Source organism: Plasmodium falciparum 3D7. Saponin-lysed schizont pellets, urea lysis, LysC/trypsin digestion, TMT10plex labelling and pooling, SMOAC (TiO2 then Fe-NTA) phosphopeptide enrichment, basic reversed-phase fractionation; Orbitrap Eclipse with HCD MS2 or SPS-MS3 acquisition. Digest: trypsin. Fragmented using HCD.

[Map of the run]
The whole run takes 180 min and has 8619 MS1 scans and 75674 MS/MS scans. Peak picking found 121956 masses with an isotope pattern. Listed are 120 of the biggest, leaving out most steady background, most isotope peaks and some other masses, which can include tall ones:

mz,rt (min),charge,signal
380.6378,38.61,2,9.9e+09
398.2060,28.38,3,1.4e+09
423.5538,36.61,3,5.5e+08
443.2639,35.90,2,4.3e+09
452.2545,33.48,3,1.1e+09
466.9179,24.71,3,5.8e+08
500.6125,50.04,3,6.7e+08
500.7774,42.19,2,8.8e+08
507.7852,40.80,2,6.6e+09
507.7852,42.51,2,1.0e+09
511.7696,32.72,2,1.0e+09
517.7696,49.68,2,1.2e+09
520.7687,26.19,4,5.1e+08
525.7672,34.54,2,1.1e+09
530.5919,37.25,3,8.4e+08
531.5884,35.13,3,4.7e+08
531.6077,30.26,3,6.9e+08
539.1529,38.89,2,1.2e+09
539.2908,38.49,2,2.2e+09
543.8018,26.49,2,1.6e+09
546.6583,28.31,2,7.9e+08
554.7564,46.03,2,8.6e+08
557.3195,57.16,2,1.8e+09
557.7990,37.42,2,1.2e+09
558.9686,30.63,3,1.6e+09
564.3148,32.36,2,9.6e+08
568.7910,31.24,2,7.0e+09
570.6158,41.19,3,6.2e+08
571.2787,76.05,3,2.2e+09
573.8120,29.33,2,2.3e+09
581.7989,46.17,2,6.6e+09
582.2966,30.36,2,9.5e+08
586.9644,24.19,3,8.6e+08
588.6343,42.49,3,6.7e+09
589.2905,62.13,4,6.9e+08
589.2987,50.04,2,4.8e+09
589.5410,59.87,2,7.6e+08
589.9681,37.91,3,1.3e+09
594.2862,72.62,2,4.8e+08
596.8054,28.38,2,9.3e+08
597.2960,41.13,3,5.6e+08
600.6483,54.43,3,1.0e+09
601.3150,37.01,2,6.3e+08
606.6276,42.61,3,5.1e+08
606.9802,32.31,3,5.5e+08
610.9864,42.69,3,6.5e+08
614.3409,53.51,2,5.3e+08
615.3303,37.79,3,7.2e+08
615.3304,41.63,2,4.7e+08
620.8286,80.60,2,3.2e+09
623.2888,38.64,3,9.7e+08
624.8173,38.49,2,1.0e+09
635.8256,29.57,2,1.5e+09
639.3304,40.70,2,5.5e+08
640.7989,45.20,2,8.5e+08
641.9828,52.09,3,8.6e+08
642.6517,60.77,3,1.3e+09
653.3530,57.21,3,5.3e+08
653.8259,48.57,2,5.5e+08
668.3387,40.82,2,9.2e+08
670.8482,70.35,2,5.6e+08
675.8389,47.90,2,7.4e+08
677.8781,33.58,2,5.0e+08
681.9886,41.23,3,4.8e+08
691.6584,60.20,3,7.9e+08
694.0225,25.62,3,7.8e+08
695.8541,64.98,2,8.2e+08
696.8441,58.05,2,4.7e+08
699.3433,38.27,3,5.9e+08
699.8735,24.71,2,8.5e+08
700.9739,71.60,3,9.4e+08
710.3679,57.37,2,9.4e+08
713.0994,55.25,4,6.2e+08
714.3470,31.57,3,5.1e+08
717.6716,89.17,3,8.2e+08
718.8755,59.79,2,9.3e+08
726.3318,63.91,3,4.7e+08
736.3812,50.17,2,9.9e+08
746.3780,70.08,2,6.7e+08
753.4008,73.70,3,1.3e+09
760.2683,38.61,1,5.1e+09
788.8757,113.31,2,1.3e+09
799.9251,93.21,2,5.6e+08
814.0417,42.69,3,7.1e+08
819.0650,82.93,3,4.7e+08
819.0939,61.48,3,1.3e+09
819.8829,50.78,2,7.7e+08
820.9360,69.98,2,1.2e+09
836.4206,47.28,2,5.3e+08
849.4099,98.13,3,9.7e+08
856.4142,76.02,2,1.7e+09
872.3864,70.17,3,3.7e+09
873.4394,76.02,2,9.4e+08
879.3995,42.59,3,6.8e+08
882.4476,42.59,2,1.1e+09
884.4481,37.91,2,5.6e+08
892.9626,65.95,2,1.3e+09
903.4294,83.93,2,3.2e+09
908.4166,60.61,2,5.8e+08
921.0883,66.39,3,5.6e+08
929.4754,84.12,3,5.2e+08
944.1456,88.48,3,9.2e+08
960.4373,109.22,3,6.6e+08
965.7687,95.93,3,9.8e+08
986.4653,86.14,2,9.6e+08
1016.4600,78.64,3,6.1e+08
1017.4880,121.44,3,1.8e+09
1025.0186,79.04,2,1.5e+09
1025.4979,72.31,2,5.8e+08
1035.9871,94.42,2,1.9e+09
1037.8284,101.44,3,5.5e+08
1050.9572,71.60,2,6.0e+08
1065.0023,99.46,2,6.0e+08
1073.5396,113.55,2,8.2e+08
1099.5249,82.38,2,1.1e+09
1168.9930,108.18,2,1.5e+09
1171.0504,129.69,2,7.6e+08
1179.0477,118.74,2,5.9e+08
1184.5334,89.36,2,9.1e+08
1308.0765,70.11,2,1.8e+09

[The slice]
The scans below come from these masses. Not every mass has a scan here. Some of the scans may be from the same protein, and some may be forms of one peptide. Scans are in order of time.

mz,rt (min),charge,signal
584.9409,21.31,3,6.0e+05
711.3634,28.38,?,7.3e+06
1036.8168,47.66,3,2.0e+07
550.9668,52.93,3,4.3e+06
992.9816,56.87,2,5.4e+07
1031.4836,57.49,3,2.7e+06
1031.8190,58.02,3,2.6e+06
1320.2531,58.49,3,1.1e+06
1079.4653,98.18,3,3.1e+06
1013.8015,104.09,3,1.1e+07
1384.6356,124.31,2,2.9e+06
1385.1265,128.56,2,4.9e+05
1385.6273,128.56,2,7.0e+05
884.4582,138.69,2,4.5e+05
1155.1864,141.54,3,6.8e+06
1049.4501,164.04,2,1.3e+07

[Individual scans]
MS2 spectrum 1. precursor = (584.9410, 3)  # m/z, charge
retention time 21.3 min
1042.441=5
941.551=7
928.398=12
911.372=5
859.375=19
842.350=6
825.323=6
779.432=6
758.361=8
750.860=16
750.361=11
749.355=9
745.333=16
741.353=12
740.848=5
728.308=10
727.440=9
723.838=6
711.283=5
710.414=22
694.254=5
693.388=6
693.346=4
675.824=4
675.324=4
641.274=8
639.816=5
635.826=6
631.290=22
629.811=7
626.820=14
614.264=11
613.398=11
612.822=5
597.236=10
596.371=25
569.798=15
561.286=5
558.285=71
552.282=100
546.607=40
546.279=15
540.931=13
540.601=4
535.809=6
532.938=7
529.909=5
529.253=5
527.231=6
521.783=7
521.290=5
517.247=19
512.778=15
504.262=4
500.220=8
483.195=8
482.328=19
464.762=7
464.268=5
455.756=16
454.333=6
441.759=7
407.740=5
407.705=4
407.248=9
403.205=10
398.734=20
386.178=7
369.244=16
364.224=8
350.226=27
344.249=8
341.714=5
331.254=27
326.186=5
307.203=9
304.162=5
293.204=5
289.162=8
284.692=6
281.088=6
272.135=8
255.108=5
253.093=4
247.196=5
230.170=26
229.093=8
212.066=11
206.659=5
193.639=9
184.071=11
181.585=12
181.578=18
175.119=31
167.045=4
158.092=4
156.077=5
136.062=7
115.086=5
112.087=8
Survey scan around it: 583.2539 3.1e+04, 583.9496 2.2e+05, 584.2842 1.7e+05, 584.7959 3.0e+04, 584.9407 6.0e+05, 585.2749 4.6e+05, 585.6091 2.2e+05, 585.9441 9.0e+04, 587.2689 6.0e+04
Ions assigned: y1 175.119, y2 289.162, y3 403.205, y4 517.247, y5 631.290, y6 745.333, y7 859.375, b1²⁺ 193.639, b3 613.398, b3²⁺ 307.203, b4 727.440, b4²⁺ 364.224, y1-NH3 158.092, y2-NH3 272.135, y3-NH3 386.178, y4-NH3 500.220, y5-NH3 614.264, y6-NH3 728.308, y7-NH3 842.350, y8-H3PO4 928.398, y9-H3PO4 1042.441, b2-NH3 482.328, b3-NH3 596.371, b4-NH3 710.414, b5-H3PO4²⁺ 398.734, b6-H3PO4²⁺ 455.756, b7-H3PO4²⁺ 512.778, b8-H3PO4²⁺ 569.798, b9-H3PO4²⁺ 626.820, precursor-H3PO4³⁺ 552.282, internal NN 229.093, immonium R-NH3 112.087, whole tag 230.170
Putative peptide: [+229.1629]-RLNNS[+79.9663]NNNNNNR
Match confidence: secure

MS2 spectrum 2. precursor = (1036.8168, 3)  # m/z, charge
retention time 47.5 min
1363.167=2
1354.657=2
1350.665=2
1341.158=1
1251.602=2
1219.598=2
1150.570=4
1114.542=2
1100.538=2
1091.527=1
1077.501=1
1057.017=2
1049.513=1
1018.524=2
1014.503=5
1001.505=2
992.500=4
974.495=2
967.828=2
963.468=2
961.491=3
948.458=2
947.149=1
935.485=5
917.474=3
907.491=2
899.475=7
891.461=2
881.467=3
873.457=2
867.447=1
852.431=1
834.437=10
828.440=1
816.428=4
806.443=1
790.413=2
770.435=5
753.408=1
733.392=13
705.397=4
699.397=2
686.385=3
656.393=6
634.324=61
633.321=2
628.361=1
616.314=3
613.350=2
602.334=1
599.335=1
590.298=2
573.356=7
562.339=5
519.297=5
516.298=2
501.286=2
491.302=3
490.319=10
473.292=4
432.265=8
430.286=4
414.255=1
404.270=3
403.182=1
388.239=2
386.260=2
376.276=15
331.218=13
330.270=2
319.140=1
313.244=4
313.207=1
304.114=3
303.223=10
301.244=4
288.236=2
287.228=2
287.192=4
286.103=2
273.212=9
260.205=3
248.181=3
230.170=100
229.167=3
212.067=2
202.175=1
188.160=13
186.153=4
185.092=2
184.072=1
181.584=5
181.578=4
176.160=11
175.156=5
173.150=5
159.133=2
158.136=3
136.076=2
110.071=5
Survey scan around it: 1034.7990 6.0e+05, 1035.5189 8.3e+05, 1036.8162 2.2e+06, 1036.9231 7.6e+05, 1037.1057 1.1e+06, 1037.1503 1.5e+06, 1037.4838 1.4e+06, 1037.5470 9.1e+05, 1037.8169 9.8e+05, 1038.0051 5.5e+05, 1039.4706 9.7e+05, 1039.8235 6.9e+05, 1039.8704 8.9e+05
Ions assigned: y1 376.276, y2 490.319, b1 331.218, b2 432.265, b3 519.297, b4 634.324, b5 733.392, b6 834.437, b7 935.485, b9 1150.570, y2-NH3 473.292, y3-CH4SO 573.356, b2-H2O 414.255, b3-H2O 501.286, b4-H2O 616.314, b6-H2O 816.428, b7-H2O 917.474, b8-H2O 1018.524, b10-H3PO4 1219.598, b14-H3PO4²⁺ 992.500, b15-H3PO4²⁺ 1057.017, a1 303.223, a2 404.270, a3 491.302, a5 705.397, a6 806.443, a7 907.491, internal TSD-H2O 286.103, internal TSD 304.114, internal TSDV 403.182, internal EK[+229.1629]D 602.334, immonium Y 136.076, whole tag 230.170
Putative peptide: [+229.1629]-TTSDVTTTNS[+79.9663]YEK[+229.1629]DENM[+15.9949]M[+15.9949]NK[+229.1629]
Match confidence: favoured
Other possibilities: [+229.1629]-TTSDVTTT[+79.9663]NSYEK[+229.1629]DENM[+15.9949]M[+15.9949]NK[+229.1629] (outside chance); [+229.1629]-TTSDVTTTNSY[+79.9663]EK[+229.1629]DENM[+15.9949]M[+15.9949]NK[+229.1629] (outside chance)
Too few site-determining ions to place the modification firmly.

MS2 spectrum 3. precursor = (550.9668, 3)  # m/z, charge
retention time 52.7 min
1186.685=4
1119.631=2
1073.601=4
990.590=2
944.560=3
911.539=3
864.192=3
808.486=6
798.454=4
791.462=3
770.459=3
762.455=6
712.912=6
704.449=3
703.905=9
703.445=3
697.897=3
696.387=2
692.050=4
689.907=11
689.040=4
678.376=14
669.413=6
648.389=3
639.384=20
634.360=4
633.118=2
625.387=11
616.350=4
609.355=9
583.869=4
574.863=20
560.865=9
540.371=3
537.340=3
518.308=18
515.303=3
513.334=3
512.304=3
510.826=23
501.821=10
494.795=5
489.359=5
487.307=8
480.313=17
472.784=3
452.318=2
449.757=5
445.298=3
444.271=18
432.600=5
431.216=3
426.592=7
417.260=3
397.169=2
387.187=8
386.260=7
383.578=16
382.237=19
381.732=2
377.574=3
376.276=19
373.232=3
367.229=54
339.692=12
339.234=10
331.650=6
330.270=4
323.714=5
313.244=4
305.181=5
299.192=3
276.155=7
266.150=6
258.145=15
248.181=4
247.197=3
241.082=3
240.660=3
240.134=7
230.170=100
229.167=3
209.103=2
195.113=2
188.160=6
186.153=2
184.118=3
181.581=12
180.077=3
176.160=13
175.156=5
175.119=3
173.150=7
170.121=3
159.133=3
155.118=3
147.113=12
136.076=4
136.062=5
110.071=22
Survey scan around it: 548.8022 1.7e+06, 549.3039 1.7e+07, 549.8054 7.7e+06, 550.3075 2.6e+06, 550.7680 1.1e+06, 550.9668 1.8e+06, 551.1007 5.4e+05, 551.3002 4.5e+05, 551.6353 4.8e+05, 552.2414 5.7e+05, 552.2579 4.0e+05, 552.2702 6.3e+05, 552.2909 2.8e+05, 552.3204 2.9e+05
Ions assigned: none made
Putative peptide: no confident match

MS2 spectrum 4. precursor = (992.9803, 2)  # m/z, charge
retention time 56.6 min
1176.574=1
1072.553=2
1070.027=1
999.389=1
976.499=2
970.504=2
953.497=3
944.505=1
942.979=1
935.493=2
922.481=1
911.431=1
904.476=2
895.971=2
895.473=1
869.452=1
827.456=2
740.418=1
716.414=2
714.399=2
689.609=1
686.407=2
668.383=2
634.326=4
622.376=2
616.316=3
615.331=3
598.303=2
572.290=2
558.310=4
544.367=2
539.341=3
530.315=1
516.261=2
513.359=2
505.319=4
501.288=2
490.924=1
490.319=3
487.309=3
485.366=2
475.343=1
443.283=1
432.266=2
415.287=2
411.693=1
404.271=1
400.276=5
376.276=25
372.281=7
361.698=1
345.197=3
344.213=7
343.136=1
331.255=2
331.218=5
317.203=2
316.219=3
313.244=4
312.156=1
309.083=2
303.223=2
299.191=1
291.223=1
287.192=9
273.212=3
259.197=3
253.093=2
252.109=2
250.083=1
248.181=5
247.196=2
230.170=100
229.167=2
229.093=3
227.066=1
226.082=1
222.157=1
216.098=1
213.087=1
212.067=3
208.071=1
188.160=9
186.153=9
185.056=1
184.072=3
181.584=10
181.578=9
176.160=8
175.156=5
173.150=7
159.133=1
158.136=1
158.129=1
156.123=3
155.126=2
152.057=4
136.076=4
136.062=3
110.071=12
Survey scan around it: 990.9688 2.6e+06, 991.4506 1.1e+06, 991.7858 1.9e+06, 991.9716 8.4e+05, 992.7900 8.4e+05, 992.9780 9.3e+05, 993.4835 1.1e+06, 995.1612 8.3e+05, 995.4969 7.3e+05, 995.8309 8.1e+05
Ions assigned: y1 376.276, y2 505.319, y3 668.383, y5 869.452, y6 970.504, b1 331.218, b2 432.266, b4 634.326, y2-H2O 487.309, b3-H2O 501.288, b4-H2O 616.316, a1 303.223, a2 404.271, immonium Y 136.076, whole tag 230.170
Putative peptide: [+229.1629]-TTSDVT[+79.9663]TTNSYEK[+229.1629]
Match confidence: uncertain
Other possibilities: [+229.1629]-TTSDVTT[+79.9663]TNSYEK[+229.1629] (outside chance); [+229.1629]-TTSDVTTT[+79.9663]NSYEK[+229.1629] (outside chance)
Too few site-determining ions to place the modification firmly.

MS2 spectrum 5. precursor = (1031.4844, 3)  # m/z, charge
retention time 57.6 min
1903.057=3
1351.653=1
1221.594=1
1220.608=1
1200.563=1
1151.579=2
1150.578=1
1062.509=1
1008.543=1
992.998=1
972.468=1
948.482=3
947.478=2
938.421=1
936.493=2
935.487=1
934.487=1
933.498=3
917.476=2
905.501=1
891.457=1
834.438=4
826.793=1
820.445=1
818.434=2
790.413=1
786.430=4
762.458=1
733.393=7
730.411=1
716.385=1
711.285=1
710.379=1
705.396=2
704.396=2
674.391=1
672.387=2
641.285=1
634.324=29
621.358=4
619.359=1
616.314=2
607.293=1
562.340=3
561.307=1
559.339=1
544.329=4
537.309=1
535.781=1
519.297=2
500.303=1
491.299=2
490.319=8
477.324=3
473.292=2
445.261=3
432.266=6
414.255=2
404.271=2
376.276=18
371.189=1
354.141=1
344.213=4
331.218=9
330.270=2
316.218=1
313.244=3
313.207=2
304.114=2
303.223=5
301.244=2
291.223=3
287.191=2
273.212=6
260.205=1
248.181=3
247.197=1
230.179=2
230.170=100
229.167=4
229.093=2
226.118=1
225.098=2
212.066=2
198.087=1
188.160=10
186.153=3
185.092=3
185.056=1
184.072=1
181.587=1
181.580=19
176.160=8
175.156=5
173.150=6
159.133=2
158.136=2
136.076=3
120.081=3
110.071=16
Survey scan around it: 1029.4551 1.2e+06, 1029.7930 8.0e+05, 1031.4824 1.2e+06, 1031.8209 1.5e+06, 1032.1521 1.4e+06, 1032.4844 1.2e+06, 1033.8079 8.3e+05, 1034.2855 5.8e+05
Ions assigned: y1 376.276, y2 490.319, y3 621.358, b1 331.218, b2 432.266, b3 519.297, b4 634.324, b5 733.393, b6 834.438, b7 935.487, b9 1150.578, y2-NH3 473.292, y4-CH4SO 704.396, y5-CH4SO 818.434, y6-CH4SO 947.478, y7-CH4SO 1062.509, b2-H2O 414.255, b4-H2O 616.314, b7-H2O 917.476, a1 303.223, a2 404.271, a3 491.299, a5 705.396, internal TSD 304.114, immonium Y 136.076, whole tag 230.170
Putative peptide: [+229.1629]-TTSDVTTTNSY[+79.9663]EK[+229.1629]DENM[+15.9949]MNK[+229.1629]
Match confidence: uncertain
Other possibilities: [+229.1629]-TTSDVTTTNS[+79.9663]YEK[+229.1629]DENM[+15.9949]MNK[+229.1629] (outside chance)
Too few site-determining ions to place the modification firmly.

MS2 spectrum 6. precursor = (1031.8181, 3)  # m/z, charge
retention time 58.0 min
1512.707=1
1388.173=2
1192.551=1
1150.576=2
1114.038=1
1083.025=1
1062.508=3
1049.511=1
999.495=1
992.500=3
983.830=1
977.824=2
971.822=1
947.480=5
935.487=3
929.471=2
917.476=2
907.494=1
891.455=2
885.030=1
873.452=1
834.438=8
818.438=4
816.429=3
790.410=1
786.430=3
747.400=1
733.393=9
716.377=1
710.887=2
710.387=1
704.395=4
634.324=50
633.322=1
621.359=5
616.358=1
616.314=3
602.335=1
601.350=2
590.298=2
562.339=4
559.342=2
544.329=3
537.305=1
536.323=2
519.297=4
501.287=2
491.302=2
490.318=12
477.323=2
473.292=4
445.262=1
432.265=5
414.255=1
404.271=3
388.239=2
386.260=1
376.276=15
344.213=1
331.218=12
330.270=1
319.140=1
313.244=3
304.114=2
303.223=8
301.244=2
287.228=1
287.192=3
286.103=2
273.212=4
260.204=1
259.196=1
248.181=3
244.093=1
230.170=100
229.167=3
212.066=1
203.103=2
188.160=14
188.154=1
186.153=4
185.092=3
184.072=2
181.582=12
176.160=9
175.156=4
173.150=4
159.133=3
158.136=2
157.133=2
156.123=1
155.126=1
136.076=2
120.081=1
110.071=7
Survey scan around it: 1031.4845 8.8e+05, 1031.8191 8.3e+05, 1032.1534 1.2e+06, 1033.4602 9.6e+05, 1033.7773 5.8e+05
Ions assigned: y1 376.276, y2 490.318, y3 621.359, b1 331.218, b2 432.265, b3 519.297, b4 634.324, b5 733.393, b6 834.438, b7 935.487, b9 1150.576, y2-NH3 473.292, y4-CH4SO 704.395, y5-CH4SO 818.438, y6-CH4SO 947.480, y7-CH4SO 1062.508, b2-H2O 414.255, b3-H2O 501.287, b4-H2O 616.314, b6-H2O 816.429, b7-H2O 917.476, b14-H3PO4²⁺ 992.500, b16-H3PO4²⁺ 1114.038, a1 303.223, a2 404.271, a3 491.302, a7 907.494, internal TSD-H2O 286.103, internal TSD 304.114, internal EK[+229.1629]D 602.335, internal K[+229.1629]DEN 716.377, immonium Y 136.076, whole tag 230.170
Putative peptide: [+229.1629]-TTSDVTTTNS[+79.9663]YEK[+229.1629]DENM[+15.9949]MNK[+229.1629] as its M+1 isotope
Match confidence: favoured
Other possibilities: [+229.1629]-TTSDVTTT[+79.9663]NSYEK[+229.1629]DENM[+15.9949]MNK[+229.1629] as its M+1 isotope (outside chance); [+229.1629]-TTSDVTTTNSY[+79.9663]EK[+229.1629]DENM[+15.9949]MNK[+229.1629] as its M+1 isotope (outside chance)
Too few site-determining ions to place the modification firmly.

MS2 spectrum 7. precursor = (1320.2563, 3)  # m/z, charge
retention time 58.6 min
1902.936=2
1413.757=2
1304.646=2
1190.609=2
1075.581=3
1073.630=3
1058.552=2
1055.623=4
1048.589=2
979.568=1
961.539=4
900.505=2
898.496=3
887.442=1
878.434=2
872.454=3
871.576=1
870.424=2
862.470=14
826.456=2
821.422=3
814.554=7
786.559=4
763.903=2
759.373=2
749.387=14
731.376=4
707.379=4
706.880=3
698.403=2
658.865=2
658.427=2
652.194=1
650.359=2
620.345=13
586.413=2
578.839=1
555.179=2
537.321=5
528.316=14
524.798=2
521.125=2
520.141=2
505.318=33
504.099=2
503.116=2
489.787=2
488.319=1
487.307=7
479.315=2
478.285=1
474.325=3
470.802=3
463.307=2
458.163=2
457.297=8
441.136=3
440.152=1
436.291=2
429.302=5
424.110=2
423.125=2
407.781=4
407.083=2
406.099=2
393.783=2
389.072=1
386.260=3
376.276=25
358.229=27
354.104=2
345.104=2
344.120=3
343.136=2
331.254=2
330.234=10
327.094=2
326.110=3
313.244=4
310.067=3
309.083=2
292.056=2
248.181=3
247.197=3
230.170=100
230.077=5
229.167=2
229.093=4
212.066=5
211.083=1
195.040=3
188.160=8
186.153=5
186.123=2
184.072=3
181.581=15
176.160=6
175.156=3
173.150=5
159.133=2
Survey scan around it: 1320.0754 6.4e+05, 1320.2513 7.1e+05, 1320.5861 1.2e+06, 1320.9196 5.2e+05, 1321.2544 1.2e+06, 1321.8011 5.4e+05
Ions assigned: y1 376.276, y2 505.318, y3 620.345, y4 749.387, y5 862.470, y6 961.539, y7 1075.581, y8 1190.609, y9 1304.646, b1 358.229, b2 457.297, b3 814.554, b3²⁺ 407.781, b4 871.576, b4²⁺ 436.291, y2-H2O 487.307, y4-H2O 731.376, y7-NH3 1058.552, b5-H3PO4²⁺ 470.802, b6-H3PO4 1055.623, b6-H3PO4²⁺ 528.316, b9-H3PO4²⁺ 706.880, b10-H3PO4²⁺ 763.903, b12-H3PO4²⁺ 878.434, a1 330.234, a2 429.302, a3 786.559, internal NN 229.093, internal ND 230.077, internal NNN 343.136, internal NND 344.120, internal NDD 345.104, internal NNND 458.163, whole tag 230.170, b9-H3PO4²⁺ 13C 707.379
Putative peptide: [+229.1629]-QVK[+229.1629]GS[+79.9663]DENNNNDDDDNNNNNDNVIEDEK[+229.1629]
Match confidence: secure

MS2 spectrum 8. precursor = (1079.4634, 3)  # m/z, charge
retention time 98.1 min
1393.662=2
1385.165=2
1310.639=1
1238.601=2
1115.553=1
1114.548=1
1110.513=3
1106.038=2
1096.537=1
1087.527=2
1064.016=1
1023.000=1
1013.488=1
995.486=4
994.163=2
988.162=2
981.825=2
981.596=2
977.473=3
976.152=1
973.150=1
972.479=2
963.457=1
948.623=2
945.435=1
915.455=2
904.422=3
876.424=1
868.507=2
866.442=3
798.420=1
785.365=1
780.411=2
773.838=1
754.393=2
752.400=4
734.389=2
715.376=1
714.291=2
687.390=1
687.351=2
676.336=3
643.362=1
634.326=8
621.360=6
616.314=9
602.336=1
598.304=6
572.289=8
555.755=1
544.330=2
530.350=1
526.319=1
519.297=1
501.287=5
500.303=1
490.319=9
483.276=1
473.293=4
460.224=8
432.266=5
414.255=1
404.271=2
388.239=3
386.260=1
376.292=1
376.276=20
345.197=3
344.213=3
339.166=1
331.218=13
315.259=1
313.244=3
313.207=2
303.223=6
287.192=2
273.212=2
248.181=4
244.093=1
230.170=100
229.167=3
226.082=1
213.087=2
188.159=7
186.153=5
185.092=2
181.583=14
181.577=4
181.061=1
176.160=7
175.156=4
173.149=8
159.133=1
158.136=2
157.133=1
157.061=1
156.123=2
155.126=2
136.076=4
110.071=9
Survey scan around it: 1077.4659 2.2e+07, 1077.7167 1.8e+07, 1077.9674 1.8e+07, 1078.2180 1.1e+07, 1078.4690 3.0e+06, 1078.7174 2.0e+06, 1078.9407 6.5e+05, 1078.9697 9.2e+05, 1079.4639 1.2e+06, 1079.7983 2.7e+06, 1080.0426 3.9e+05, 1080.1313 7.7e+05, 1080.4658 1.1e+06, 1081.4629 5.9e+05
Ions assigned: y1 376.276, y2 490.319, y3 621.360, y4 752.400, y5 866.442, y6 995.486, y7 1110.513, y7²⁺ 555.755, y8²⁺ 734.389, b1 331.218, b2 432.266, b3 519.297, b4 634.326, y2-NH3 473.293, y6-H2O 977.473, b2-H2O 414.255, b3-H2O 501.287, b4-H2O 616.314, b5-H2O 715.376, a1 303.223, a2 404.271, internal EK[+229.1629]D 602.336, immonium Y 136.076, whole tag 230.170
Putative peptide: [+229.1629]-TTSDVT[+79.9663]T[+79.9663]TNS[+79.9663]YEK[+229.1629]DENMMNK[+229.1629]
Match confidence: outside chance
Other possibilities: [+229.1629]-TTSDVT[+79.9663]T[+79.9663]T[+79.9663]NSYEK[+229.1629]DENMMNK[+229.1629] (outside chance); [+229.1629]-TTSDVT[+79.9663]TT[+79.9663]NS[+79.9663]YEK[+229.1629]DENMMNK[+229.1629] (outside chance); [+229.1629]-TTSDVT[+79.9663]TTNS[+79.9663]Y[+79.9663]EK[+229.1629]DENMMNK[+229.1629] (outside chance)
Too few site-determining ions to place the modification firmly.

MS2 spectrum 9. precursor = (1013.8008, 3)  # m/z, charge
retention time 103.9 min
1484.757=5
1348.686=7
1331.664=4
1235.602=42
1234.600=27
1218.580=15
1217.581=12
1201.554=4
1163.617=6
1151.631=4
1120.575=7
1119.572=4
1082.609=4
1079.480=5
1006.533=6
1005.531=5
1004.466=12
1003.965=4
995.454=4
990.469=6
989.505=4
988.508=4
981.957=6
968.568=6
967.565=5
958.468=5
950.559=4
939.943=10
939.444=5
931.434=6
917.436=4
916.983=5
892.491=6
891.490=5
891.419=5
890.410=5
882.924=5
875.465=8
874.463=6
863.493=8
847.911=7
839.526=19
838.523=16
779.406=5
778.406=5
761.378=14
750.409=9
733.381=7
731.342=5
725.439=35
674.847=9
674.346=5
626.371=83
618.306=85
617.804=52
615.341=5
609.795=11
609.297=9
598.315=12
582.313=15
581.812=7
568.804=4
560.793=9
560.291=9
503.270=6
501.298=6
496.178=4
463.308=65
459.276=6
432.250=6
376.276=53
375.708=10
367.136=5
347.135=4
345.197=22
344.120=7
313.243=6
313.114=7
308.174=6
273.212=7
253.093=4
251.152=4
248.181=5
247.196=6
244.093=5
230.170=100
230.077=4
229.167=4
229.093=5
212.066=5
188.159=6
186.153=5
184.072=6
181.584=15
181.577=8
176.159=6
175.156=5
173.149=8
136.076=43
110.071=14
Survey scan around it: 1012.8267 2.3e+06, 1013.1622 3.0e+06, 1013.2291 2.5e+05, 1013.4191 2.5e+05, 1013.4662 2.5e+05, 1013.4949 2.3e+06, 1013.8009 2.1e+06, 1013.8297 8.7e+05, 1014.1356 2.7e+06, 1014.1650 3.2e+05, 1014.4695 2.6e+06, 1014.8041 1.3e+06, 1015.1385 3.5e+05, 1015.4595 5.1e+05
Ions assigned: y1 376.276, y2 463.308, y3 626.371, y4 725.439, y5 838.523, y6 967.565, b1 345.197, b2 501.298, b2²⁺ 251.152, b3 615.341, b3²⁺ 308.174, b4 778.406, b5 891.490, b6 1005.531, b6²⁺ 503.270, b7 1119.572, b7²⁺ 560.291, b8 1234.600, b8²⁺ 617.804, b9²⁺ 674.346, b3-NH3 598.315, b4-NH3 761.378, b5-NH3 874.463, b6-NH3 988.508, b8-NH3 1217.581, b8-NH3²⁺ 609.297, a4 750.409, a5 863.493, internal NN 229.093, internal ND 230.077, internal NE 244.093, internal NND 344.120, immonium Y 136.076, whole tag 230.170, b7²⁺ 13C 560.793, b8-NH3²⁺ 13C 609.795, b4 13C 779.406, b5 13C 892.491, b6-NH3 13C 989.505, b6 13C 1006.533, b8-NH3 13C 1218.580
Putative peptide: [+229.1629]-DRNYINNDLYS[+79.9663]NS[+79.9663]NELVYSK[+229.1629]
Match confidence: uncertain
Other possibilities: [+229.1629]-DRNYINNDLY[+79.9663]SNS[+79.9663]NELVYSK[+229.1629] (outside chance); [+229.1629]-DRNYINNDLY[+79.9663]S[+79.9663]NSNELVYSK[+229.1629] (outside chance)
Too few site-determining ions to place the modification firmly.

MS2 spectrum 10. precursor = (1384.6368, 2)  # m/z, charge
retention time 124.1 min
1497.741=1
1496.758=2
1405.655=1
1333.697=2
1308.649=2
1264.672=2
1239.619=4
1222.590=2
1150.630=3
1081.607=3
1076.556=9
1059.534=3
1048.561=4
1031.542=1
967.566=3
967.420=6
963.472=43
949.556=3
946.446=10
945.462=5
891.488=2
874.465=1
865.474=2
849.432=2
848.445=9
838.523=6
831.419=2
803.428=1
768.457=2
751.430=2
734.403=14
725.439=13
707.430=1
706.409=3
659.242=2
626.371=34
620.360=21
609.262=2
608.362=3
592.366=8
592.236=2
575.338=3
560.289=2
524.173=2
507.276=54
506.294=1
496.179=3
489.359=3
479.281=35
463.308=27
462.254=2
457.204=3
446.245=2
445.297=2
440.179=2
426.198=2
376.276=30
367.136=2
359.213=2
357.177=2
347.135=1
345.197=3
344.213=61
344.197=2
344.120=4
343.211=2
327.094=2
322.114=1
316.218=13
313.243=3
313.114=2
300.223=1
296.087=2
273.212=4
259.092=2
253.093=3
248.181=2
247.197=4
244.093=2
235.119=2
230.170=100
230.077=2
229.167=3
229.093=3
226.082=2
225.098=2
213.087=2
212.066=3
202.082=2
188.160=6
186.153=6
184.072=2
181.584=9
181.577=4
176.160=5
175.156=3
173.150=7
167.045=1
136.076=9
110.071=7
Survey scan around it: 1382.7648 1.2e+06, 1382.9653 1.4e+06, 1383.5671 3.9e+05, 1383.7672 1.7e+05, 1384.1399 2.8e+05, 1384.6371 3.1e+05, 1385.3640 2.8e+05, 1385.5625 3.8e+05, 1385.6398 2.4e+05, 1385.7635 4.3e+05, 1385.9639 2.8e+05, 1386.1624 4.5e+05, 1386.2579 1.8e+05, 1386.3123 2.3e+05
Ions assigned: y1 376.276, y2 463.308, y3 626.371, y4 725.439, y5 838.523, y6 967.566, y7 1081.607, b1 344.213, b2 507.276, b3 620.360, b4 734.403, b5 848.445, b6 963.472, b7 1076.556, b8 1239.619, y2-H2O 445.297, y3-H2O 608.362, y4-H2O 707.430, y6-H2O 949.556, y8-H3PO4 1150.630, y9-H3PO4 1264.672, b5-NH3 831.419, b6-H2O 945.462, b6-NH3 946.446, b7-NH3 1059.534, b8-NH3 1222.590, b9-H3PO4 1308.649, a1 316.218, a2 479.281, a3 592.366, a4 706.409, a7 1048.561, internal ND-CO 202.082, internal NE-H2O 226.082, internal NN 229.093, internal ND 230.077, internal NE 244.093, internal NND 344.120, internal NEL 357.177, internal INND 457.204, internal S[+79.9663]NEL 524.173, immonium Y 136.076, whole tag 230.170
Putative peptide: [+229.1629]-NYINNDLYS[+79.9663]NS[+79.9663]NELVYSK[+229.1629]
Match confidence: secure

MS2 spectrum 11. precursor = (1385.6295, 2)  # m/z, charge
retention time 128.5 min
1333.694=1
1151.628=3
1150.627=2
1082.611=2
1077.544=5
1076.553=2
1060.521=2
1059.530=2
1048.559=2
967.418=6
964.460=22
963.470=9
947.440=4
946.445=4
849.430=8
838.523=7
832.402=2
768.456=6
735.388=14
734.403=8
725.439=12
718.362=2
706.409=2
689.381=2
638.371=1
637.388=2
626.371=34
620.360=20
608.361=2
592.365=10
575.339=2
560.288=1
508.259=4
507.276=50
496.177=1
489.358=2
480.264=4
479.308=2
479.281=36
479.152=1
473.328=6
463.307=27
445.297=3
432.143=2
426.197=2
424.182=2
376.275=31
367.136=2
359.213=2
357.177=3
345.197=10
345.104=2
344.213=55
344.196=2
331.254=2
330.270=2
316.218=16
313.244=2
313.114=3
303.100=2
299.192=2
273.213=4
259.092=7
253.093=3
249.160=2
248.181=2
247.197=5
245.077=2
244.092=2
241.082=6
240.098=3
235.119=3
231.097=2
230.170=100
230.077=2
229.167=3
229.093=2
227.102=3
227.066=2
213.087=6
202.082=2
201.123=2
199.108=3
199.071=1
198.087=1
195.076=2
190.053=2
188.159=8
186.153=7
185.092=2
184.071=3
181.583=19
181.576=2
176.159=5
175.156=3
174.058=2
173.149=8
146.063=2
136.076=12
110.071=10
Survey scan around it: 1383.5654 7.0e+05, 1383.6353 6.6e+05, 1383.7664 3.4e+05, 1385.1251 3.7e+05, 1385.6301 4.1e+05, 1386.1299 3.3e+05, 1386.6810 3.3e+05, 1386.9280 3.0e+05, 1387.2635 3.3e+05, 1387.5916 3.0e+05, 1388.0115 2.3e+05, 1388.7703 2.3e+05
Ions assigned: y1 376.275, y2 463.307, y3 626.371, y4 725.439, y5 838.523, b1 344.213, b2 507.276, b3 620.360, b4 735.388, b5 849.430, b6 964.460, b7 1077.544, y2-H2O 445.297, y3-H2O 608.361, y8-H2O 1150.627, b4-NH3 718.362, b5-NH3 832.402, b6-H2O 946.445, b7-H2O 1059.530, b7-NH3 1060.521, a1 316.218, a2 479.281, a3 592.365, internal NS-H2O 184.071, internal NS 202.082, internal N[+0.9840]N 230.077, internal NE 244.092, internal N[+0.9840]ND 345.104, internal NEL 357.177, immonium Y 136.076, whole tag 230.170, b6-H2O 13C 947.440, y8-H2O 13C 1151.628
Putative peptide: [+229.1629]-NYIN[+0.9840]NDLY[+79.9663]S[+79.9663]NSNELVYSK[+229.1629] as its M+1 isotope
Match confidence: favoured
Other possibilities: [+229.1629]-NYINN[+0.9840]DLY[+79.9663]S[+79.9663]NSNELVYSK[+229.1629] as its M+1 isotope (outside chance)

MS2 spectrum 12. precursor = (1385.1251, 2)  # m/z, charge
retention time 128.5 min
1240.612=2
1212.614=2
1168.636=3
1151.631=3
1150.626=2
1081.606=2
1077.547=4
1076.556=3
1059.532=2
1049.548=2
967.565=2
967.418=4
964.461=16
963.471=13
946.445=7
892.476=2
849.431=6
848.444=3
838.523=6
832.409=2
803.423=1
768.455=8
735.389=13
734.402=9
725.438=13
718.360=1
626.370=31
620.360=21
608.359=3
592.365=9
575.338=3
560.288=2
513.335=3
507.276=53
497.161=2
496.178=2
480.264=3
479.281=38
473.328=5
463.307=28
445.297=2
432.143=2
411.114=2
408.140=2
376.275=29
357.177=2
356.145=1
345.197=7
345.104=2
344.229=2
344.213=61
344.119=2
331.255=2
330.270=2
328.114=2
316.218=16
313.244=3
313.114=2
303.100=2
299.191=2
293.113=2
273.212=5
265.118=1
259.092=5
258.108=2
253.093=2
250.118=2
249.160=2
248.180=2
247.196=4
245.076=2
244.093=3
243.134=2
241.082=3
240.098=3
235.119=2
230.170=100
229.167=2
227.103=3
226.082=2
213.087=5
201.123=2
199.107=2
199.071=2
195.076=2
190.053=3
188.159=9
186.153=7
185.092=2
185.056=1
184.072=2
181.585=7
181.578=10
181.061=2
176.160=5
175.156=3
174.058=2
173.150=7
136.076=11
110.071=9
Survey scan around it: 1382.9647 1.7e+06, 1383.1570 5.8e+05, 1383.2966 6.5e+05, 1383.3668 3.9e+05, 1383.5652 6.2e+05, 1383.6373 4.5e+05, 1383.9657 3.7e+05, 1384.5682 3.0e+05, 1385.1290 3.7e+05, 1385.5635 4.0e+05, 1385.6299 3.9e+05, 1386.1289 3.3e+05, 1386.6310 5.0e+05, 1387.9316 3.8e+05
Against scan 10, this peptide measures about 0.98 Da heavier. The peaks in common include scan 10's b3, y1, y2, y3, y4, y5, y6 and y7. Moved by the same mass: that scan's b4 to 735.389, b5 to 849.431, b6 to 964.461, b7 to 1077.547.
Ions assigned: y1 376.275, y2 463.307, y3 626.370, y4 725.438, y5 838.523, y6 967.565, y7 1081.606, y8 1168.636, b1 344.213, b2 507.276, b3 620.360, b4 735.389, b5 849.431, b6 964.461, b7 1077.547, y2-H2O 445.297, y3-H2O 608.359, y8-H2O 1150.626, b4-NH3 718.360, b5-NH3 832.409, b6-H2O 946.445, b7-H2O 1059.532, a1 316.218, a2 479.281, a3 592.365, a7 1049.548, internal NE-H2O 226.082, internal EL 243.134, internal NE 244.093, internal N[+0.9840]ND 345.104, internal NEL 357.177, immonium Y 136.076, whole tag 230.170, y8-H2O 13C 1151.631
Putative peptide: [+229.1629]-NYIN[+0.9840]NDLY[+79.9663]S[+79.9663]NSNELVYSK[+229.1629]
Match confidence: favoured
Other possibilities: [+229.1629]-NYINN[+0.9840]DLY[+79.9663]S[+79.9663]NSNELVYSK[+229.1629] (outside chance); [+229.1629]-NYINNDLY[+79.9663]S[+79.9663]N[+0.9840]SNELVYSK[+229.1629] (outside chance)

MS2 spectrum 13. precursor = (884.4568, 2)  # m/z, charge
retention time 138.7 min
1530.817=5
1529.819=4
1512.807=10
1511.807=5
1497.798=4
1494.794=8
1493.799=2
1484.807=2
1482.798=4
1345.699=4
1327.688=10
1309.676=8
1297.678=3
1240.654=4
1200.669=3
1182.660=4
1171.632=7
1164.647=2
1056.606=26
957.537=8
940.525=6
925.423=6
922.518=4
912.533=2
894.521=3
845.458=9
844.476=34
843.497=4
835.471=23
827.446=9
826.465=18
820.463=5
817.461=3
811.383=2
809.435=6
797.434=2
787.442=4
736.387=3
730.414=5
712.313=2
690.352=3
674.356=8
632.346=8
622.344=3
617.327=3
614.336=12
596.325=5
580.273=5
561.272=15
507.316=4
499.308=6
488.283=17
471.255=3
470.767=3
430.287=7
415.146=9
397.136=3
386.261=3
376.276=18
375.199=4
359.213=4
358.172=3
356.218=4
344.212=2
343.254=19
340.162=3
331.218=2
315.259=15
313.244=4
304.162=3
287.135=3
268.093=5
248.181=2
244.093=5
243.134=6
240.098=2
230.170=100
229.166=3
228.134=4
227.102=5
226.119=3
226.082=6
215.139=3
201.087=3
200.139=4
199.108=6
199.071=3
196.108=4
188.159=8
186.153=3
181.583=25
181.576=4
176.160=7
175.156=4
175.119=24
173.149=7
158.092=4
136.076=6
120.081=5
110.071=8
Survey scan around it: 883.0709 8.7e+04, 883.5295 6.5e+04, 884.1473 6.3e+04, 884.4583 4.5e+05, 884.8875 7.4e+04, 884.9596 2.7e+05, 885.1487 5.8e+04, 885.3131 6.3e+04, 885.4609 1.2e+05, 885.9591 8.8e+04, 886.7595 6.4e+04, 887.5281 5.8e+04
Ions assigned: y1 175.119, y2 304.162, y3 375.199, y4 488.283, y5 617.327, y6 730.414, y7 843.497, y8 957.537, y9 1056.606, y10 1171.632, b1 343.254, b2 430.287, b4 712.313, b5 811.383, b6 925.423, y1-NH3 158.092, y2-NH3 287.135, y3-NH3 358.172, y4-NH3 471.255, y7-NH3 826.465, y11-H3PO4 1240.654, y12-H3PO4 1327.688, b3-H3PO4 499.308, b4-H3PO4 614.336, b6-H3PO4 827.446, b7-H3PO4 940.525, b9-H3PO4 1182.660, a1 315.259, precursor-H3PO4²⁺ 835.471, internal ILE 356.218, whole tag 230.170
Putative peptide: [+229.1629]-LSS[+79.9663]DVNILELAER
Match confidence: secure

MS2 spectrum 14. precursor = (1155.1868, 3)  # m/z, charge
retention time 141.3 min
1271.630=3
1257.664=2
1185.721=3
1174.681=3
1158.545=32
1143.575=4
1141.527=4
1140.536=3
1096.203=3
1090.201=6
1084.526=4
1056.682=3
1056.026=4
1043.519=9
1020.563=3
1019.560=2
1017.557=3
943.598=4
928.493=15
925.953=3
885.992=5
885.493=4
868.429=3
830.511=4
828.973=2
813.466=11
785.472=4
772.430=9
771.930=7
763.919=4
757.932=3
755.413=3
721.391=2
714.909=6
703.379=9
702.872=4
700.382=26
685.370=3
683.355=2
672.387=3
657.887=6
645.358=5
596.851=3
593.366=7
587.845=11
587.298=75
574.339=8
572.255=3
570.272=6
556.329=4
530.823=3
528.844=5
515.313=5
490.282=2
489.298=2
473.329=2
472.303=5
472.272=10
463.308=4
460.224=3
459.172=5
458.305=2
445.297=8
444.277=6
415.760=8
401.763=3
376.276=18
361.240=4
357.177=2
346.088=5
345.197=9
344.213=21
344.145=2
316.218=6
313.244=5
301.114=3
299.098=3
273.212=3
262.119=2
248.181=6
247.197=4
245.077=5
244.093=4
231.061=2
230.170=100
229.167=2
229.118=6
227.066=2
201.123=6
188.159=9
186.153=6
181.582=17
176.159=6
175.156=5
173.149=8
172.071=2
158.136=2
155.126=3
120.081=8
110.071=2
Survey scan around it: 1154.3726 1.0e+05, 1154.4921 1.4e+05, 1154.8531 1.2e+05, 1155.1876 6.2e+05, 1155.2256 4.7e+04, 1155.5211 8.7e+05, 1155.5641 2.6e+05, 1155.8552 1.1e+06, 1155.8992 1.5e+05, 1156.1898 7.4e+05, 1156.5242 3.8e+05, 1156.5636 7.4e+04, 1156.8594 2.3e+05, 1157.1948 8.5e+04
Ions assigned: b3 830.511, b3²⁺ 415.760, b4 943.598, b4²⁺ 472.303, b5 1056.682, b5²⁺ 528.844, b6 1185.721, b6²⁺ 593.366, b7²⁺ 657.887, b8²⁺ 714.909, b9²⁺ 771.930, b11²⁺ 885.493, y2-H2O 245.077, y3-H2O 344.145, whole tag 230.170, b9²⁺ 13C 772.430, b11²⁺ 13C 885.992
Putative peptide: [+229.1629]-K[+229.1629]NELLEENNLNINDS[+79.9663]NES[+79.9663]INGEVED
Match confidence: probable

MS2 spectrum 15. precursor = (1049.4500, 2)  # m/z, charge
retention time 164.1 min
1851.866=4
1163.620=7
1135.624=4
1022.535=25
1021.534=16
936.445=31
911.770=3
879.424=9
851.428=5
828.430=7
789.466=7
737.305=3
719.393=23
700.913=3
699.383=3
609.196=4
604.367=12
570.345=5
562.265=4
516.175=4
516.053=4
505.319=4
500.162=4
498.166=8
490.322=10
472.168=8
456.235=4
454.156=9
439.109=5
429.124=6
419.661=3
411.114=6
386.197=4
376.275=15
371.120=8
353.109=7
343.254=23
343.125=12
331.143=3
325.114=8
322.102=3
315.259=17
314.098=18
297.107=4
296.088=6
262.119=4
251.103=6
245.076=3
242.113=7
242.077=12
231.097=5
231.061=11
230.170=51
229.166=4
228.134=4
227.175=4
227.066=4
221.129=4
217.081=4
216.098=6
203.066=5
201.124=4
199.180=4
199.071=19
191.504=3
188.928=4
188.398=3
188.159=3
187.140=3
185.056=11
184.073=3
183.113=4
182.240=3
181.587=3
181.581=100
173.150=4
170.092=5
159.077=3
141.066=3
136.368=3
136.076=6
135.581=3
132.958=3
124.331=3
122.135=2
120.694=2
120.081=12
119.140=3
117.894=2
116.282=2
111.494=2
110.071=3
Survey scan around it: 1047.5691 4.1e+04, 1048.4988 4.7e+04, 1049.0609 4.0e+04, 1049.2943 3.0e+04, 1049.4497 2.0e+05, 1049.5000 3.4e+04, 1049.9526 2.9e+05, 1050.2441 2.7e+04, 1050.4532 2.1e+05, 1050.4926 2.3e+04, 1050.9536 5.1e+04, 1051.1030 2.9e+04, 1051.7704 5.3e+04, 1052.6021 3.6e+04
Ions assigned: b1 343.254, b2 490.322, b3 604.367, b4 719.393, b5 879.424, b6 936.445, a1 315.259, a5 851.428, immonium F 120.081, immonium Y 136.076, whole tag 230.170
Putative peptide: [+229.1629]-IFNDC[+57.0215]GLLLDDDTDY[+79.9663]
Match confidence: favoured
Other possibilities: [+229.1629]-IFNDC[+57.0215]GLLLDDDT[+79.9663]DY (outside chance)
Too few site-determining ions to place the modification firmly.

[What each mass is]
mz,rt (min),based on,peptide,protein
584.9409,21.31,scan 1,[+229.1629]-RLNNS[+79.9663]NNNNNNR,Vesicle-fusing ATPase (O77313)
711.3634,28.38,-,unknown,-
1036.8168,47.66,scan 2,[+229.1629]-TTSDVTTTNS[+79.9663]YEK[+229.1629]DENM[+15.9949]M[+15.9949]NK[+229.1629] (site uncertain),"Chromodomain-helicase-DNA-binding protein 1 homolog, putative (Q8IJG6)"
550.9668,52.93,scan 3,unknown,-
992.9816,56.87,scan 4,[+229.1629]-TTSDVT[+79.9663]TTNSYEK[+229.1629] (site uncertain),"Chromodomain-helicase-DNA-binding protein 1 homolog, putative (Q8IJG6)"
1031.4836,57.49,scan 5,[+229.1629]-TTSDVTTTNSY[+79.9663]EK[+229.1629]DENM[+15.9949]MNK[+229.1629] (site uncertain),"Chromodomain-helicase-DNA-binding protein 1 homolog, putative (Q8IJG6)"
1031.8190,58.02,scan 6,[+229.1629]-TTSDVTTTNS[+79.9663]YEK[+229.1629]DENM[+15.9949]MNK[+229.1629] as its M+1 isotope (site uncertain),"Chromodomain-helicase-DNA-binding protein 1 homolog, putative (Q8IJG6)"
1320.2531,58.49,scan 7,[+229.1629]-QVK[+229.1629]GS[+79.9663]DENNNNDDDDNNNNNDNVIEDEK[+229.1629],"Chromodomain-helicase-DNA-binding protein 1 homolog, putative (Q8IJG6)"
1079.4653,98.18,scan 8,[+229.1629]-TTSDVT[+79.9663]T[+79.9663]TNS[+79.9663]YEK[+229.1629]DENMMNK[+229.1629] (only a guess),"Chromodomain-helicase-DNA-binding protein 1 homolog, putative (Q8IJG6), if the peptide is right"
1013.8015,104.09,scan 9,[+229.1629]-DRNYINNDLYS[+79.9663]NS[+79.9663]NELVYSK[+229.1629] (site uncertain),"Chromodomain-helicase-DNA-binding protein 1 homolog, putative (Q8IJG6)"
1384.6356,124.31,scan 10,[+229.1629]-NYINNDLYS[+79.9663]NS[+79.9663]NELVYSK[+229.1629],"Chromodomain-helicase-DNA-binding protein 1 homolog, putative (Q8IJG6)"
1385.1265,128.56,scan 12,[+229.1629]-NYIN[+0.9840]NDLY[+79.9663]S[+79.9663]NSNELVYSK[+229.1629] (uncertain),"Chromodomain-helicase-DNA-binding protein 1 homolog, putative (Q8IJG6)"
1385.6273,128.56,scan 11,[+229.1629]-NYIN[+0.9840]NDLY[+79.9663]S[+79.9663]NSNELVYSK[+229.1629] as its M+1 isotope (uncertain),"Chromodomain-helicase-DNA-binding protein 1 homolog, putative (Q8IJG6)"
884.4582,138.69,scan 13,[+229.1629]-LSS[+79.9663]DVNILELAER,Vesicle-fusing ATPase (O77313)
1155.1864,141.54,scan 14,[+229.1629]-K[+229.1629]NELLEENNLNINDS[+79.9663]NES[+79.9663]INGEVED,"Chromodomain-helicase-DNA-binding protein 1 homolog, putative (Q8IJG6)"
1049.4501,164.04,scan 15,[+229.1629]-IFNDC[+57.0215]GLLLDDDTDY[+79.9663] (site uncertain),Vesicle-fusing ATPase (O77313)

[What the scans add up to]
- Scans 1, 13 and 15: 3 peptides of Vesicle-fusing ATPase (PF3D7_0303000, O77313). These scans cover residues 168-179, 455-467 and 769-783 of its 783 residues.
- Scans 2, 4, 5, 6, 7, 9, 10, 11, 12 and 14: 6 peptides of Chromodomain-helicase-DNA-binding protein 1 homolog, putative (PF3D7_1023900, Q8IJG6). These scans cover residues 3098-3117, 3225-3252, 3271-3290 and 3304-3328 of its 3328 residues. Scan 8 may belong here too.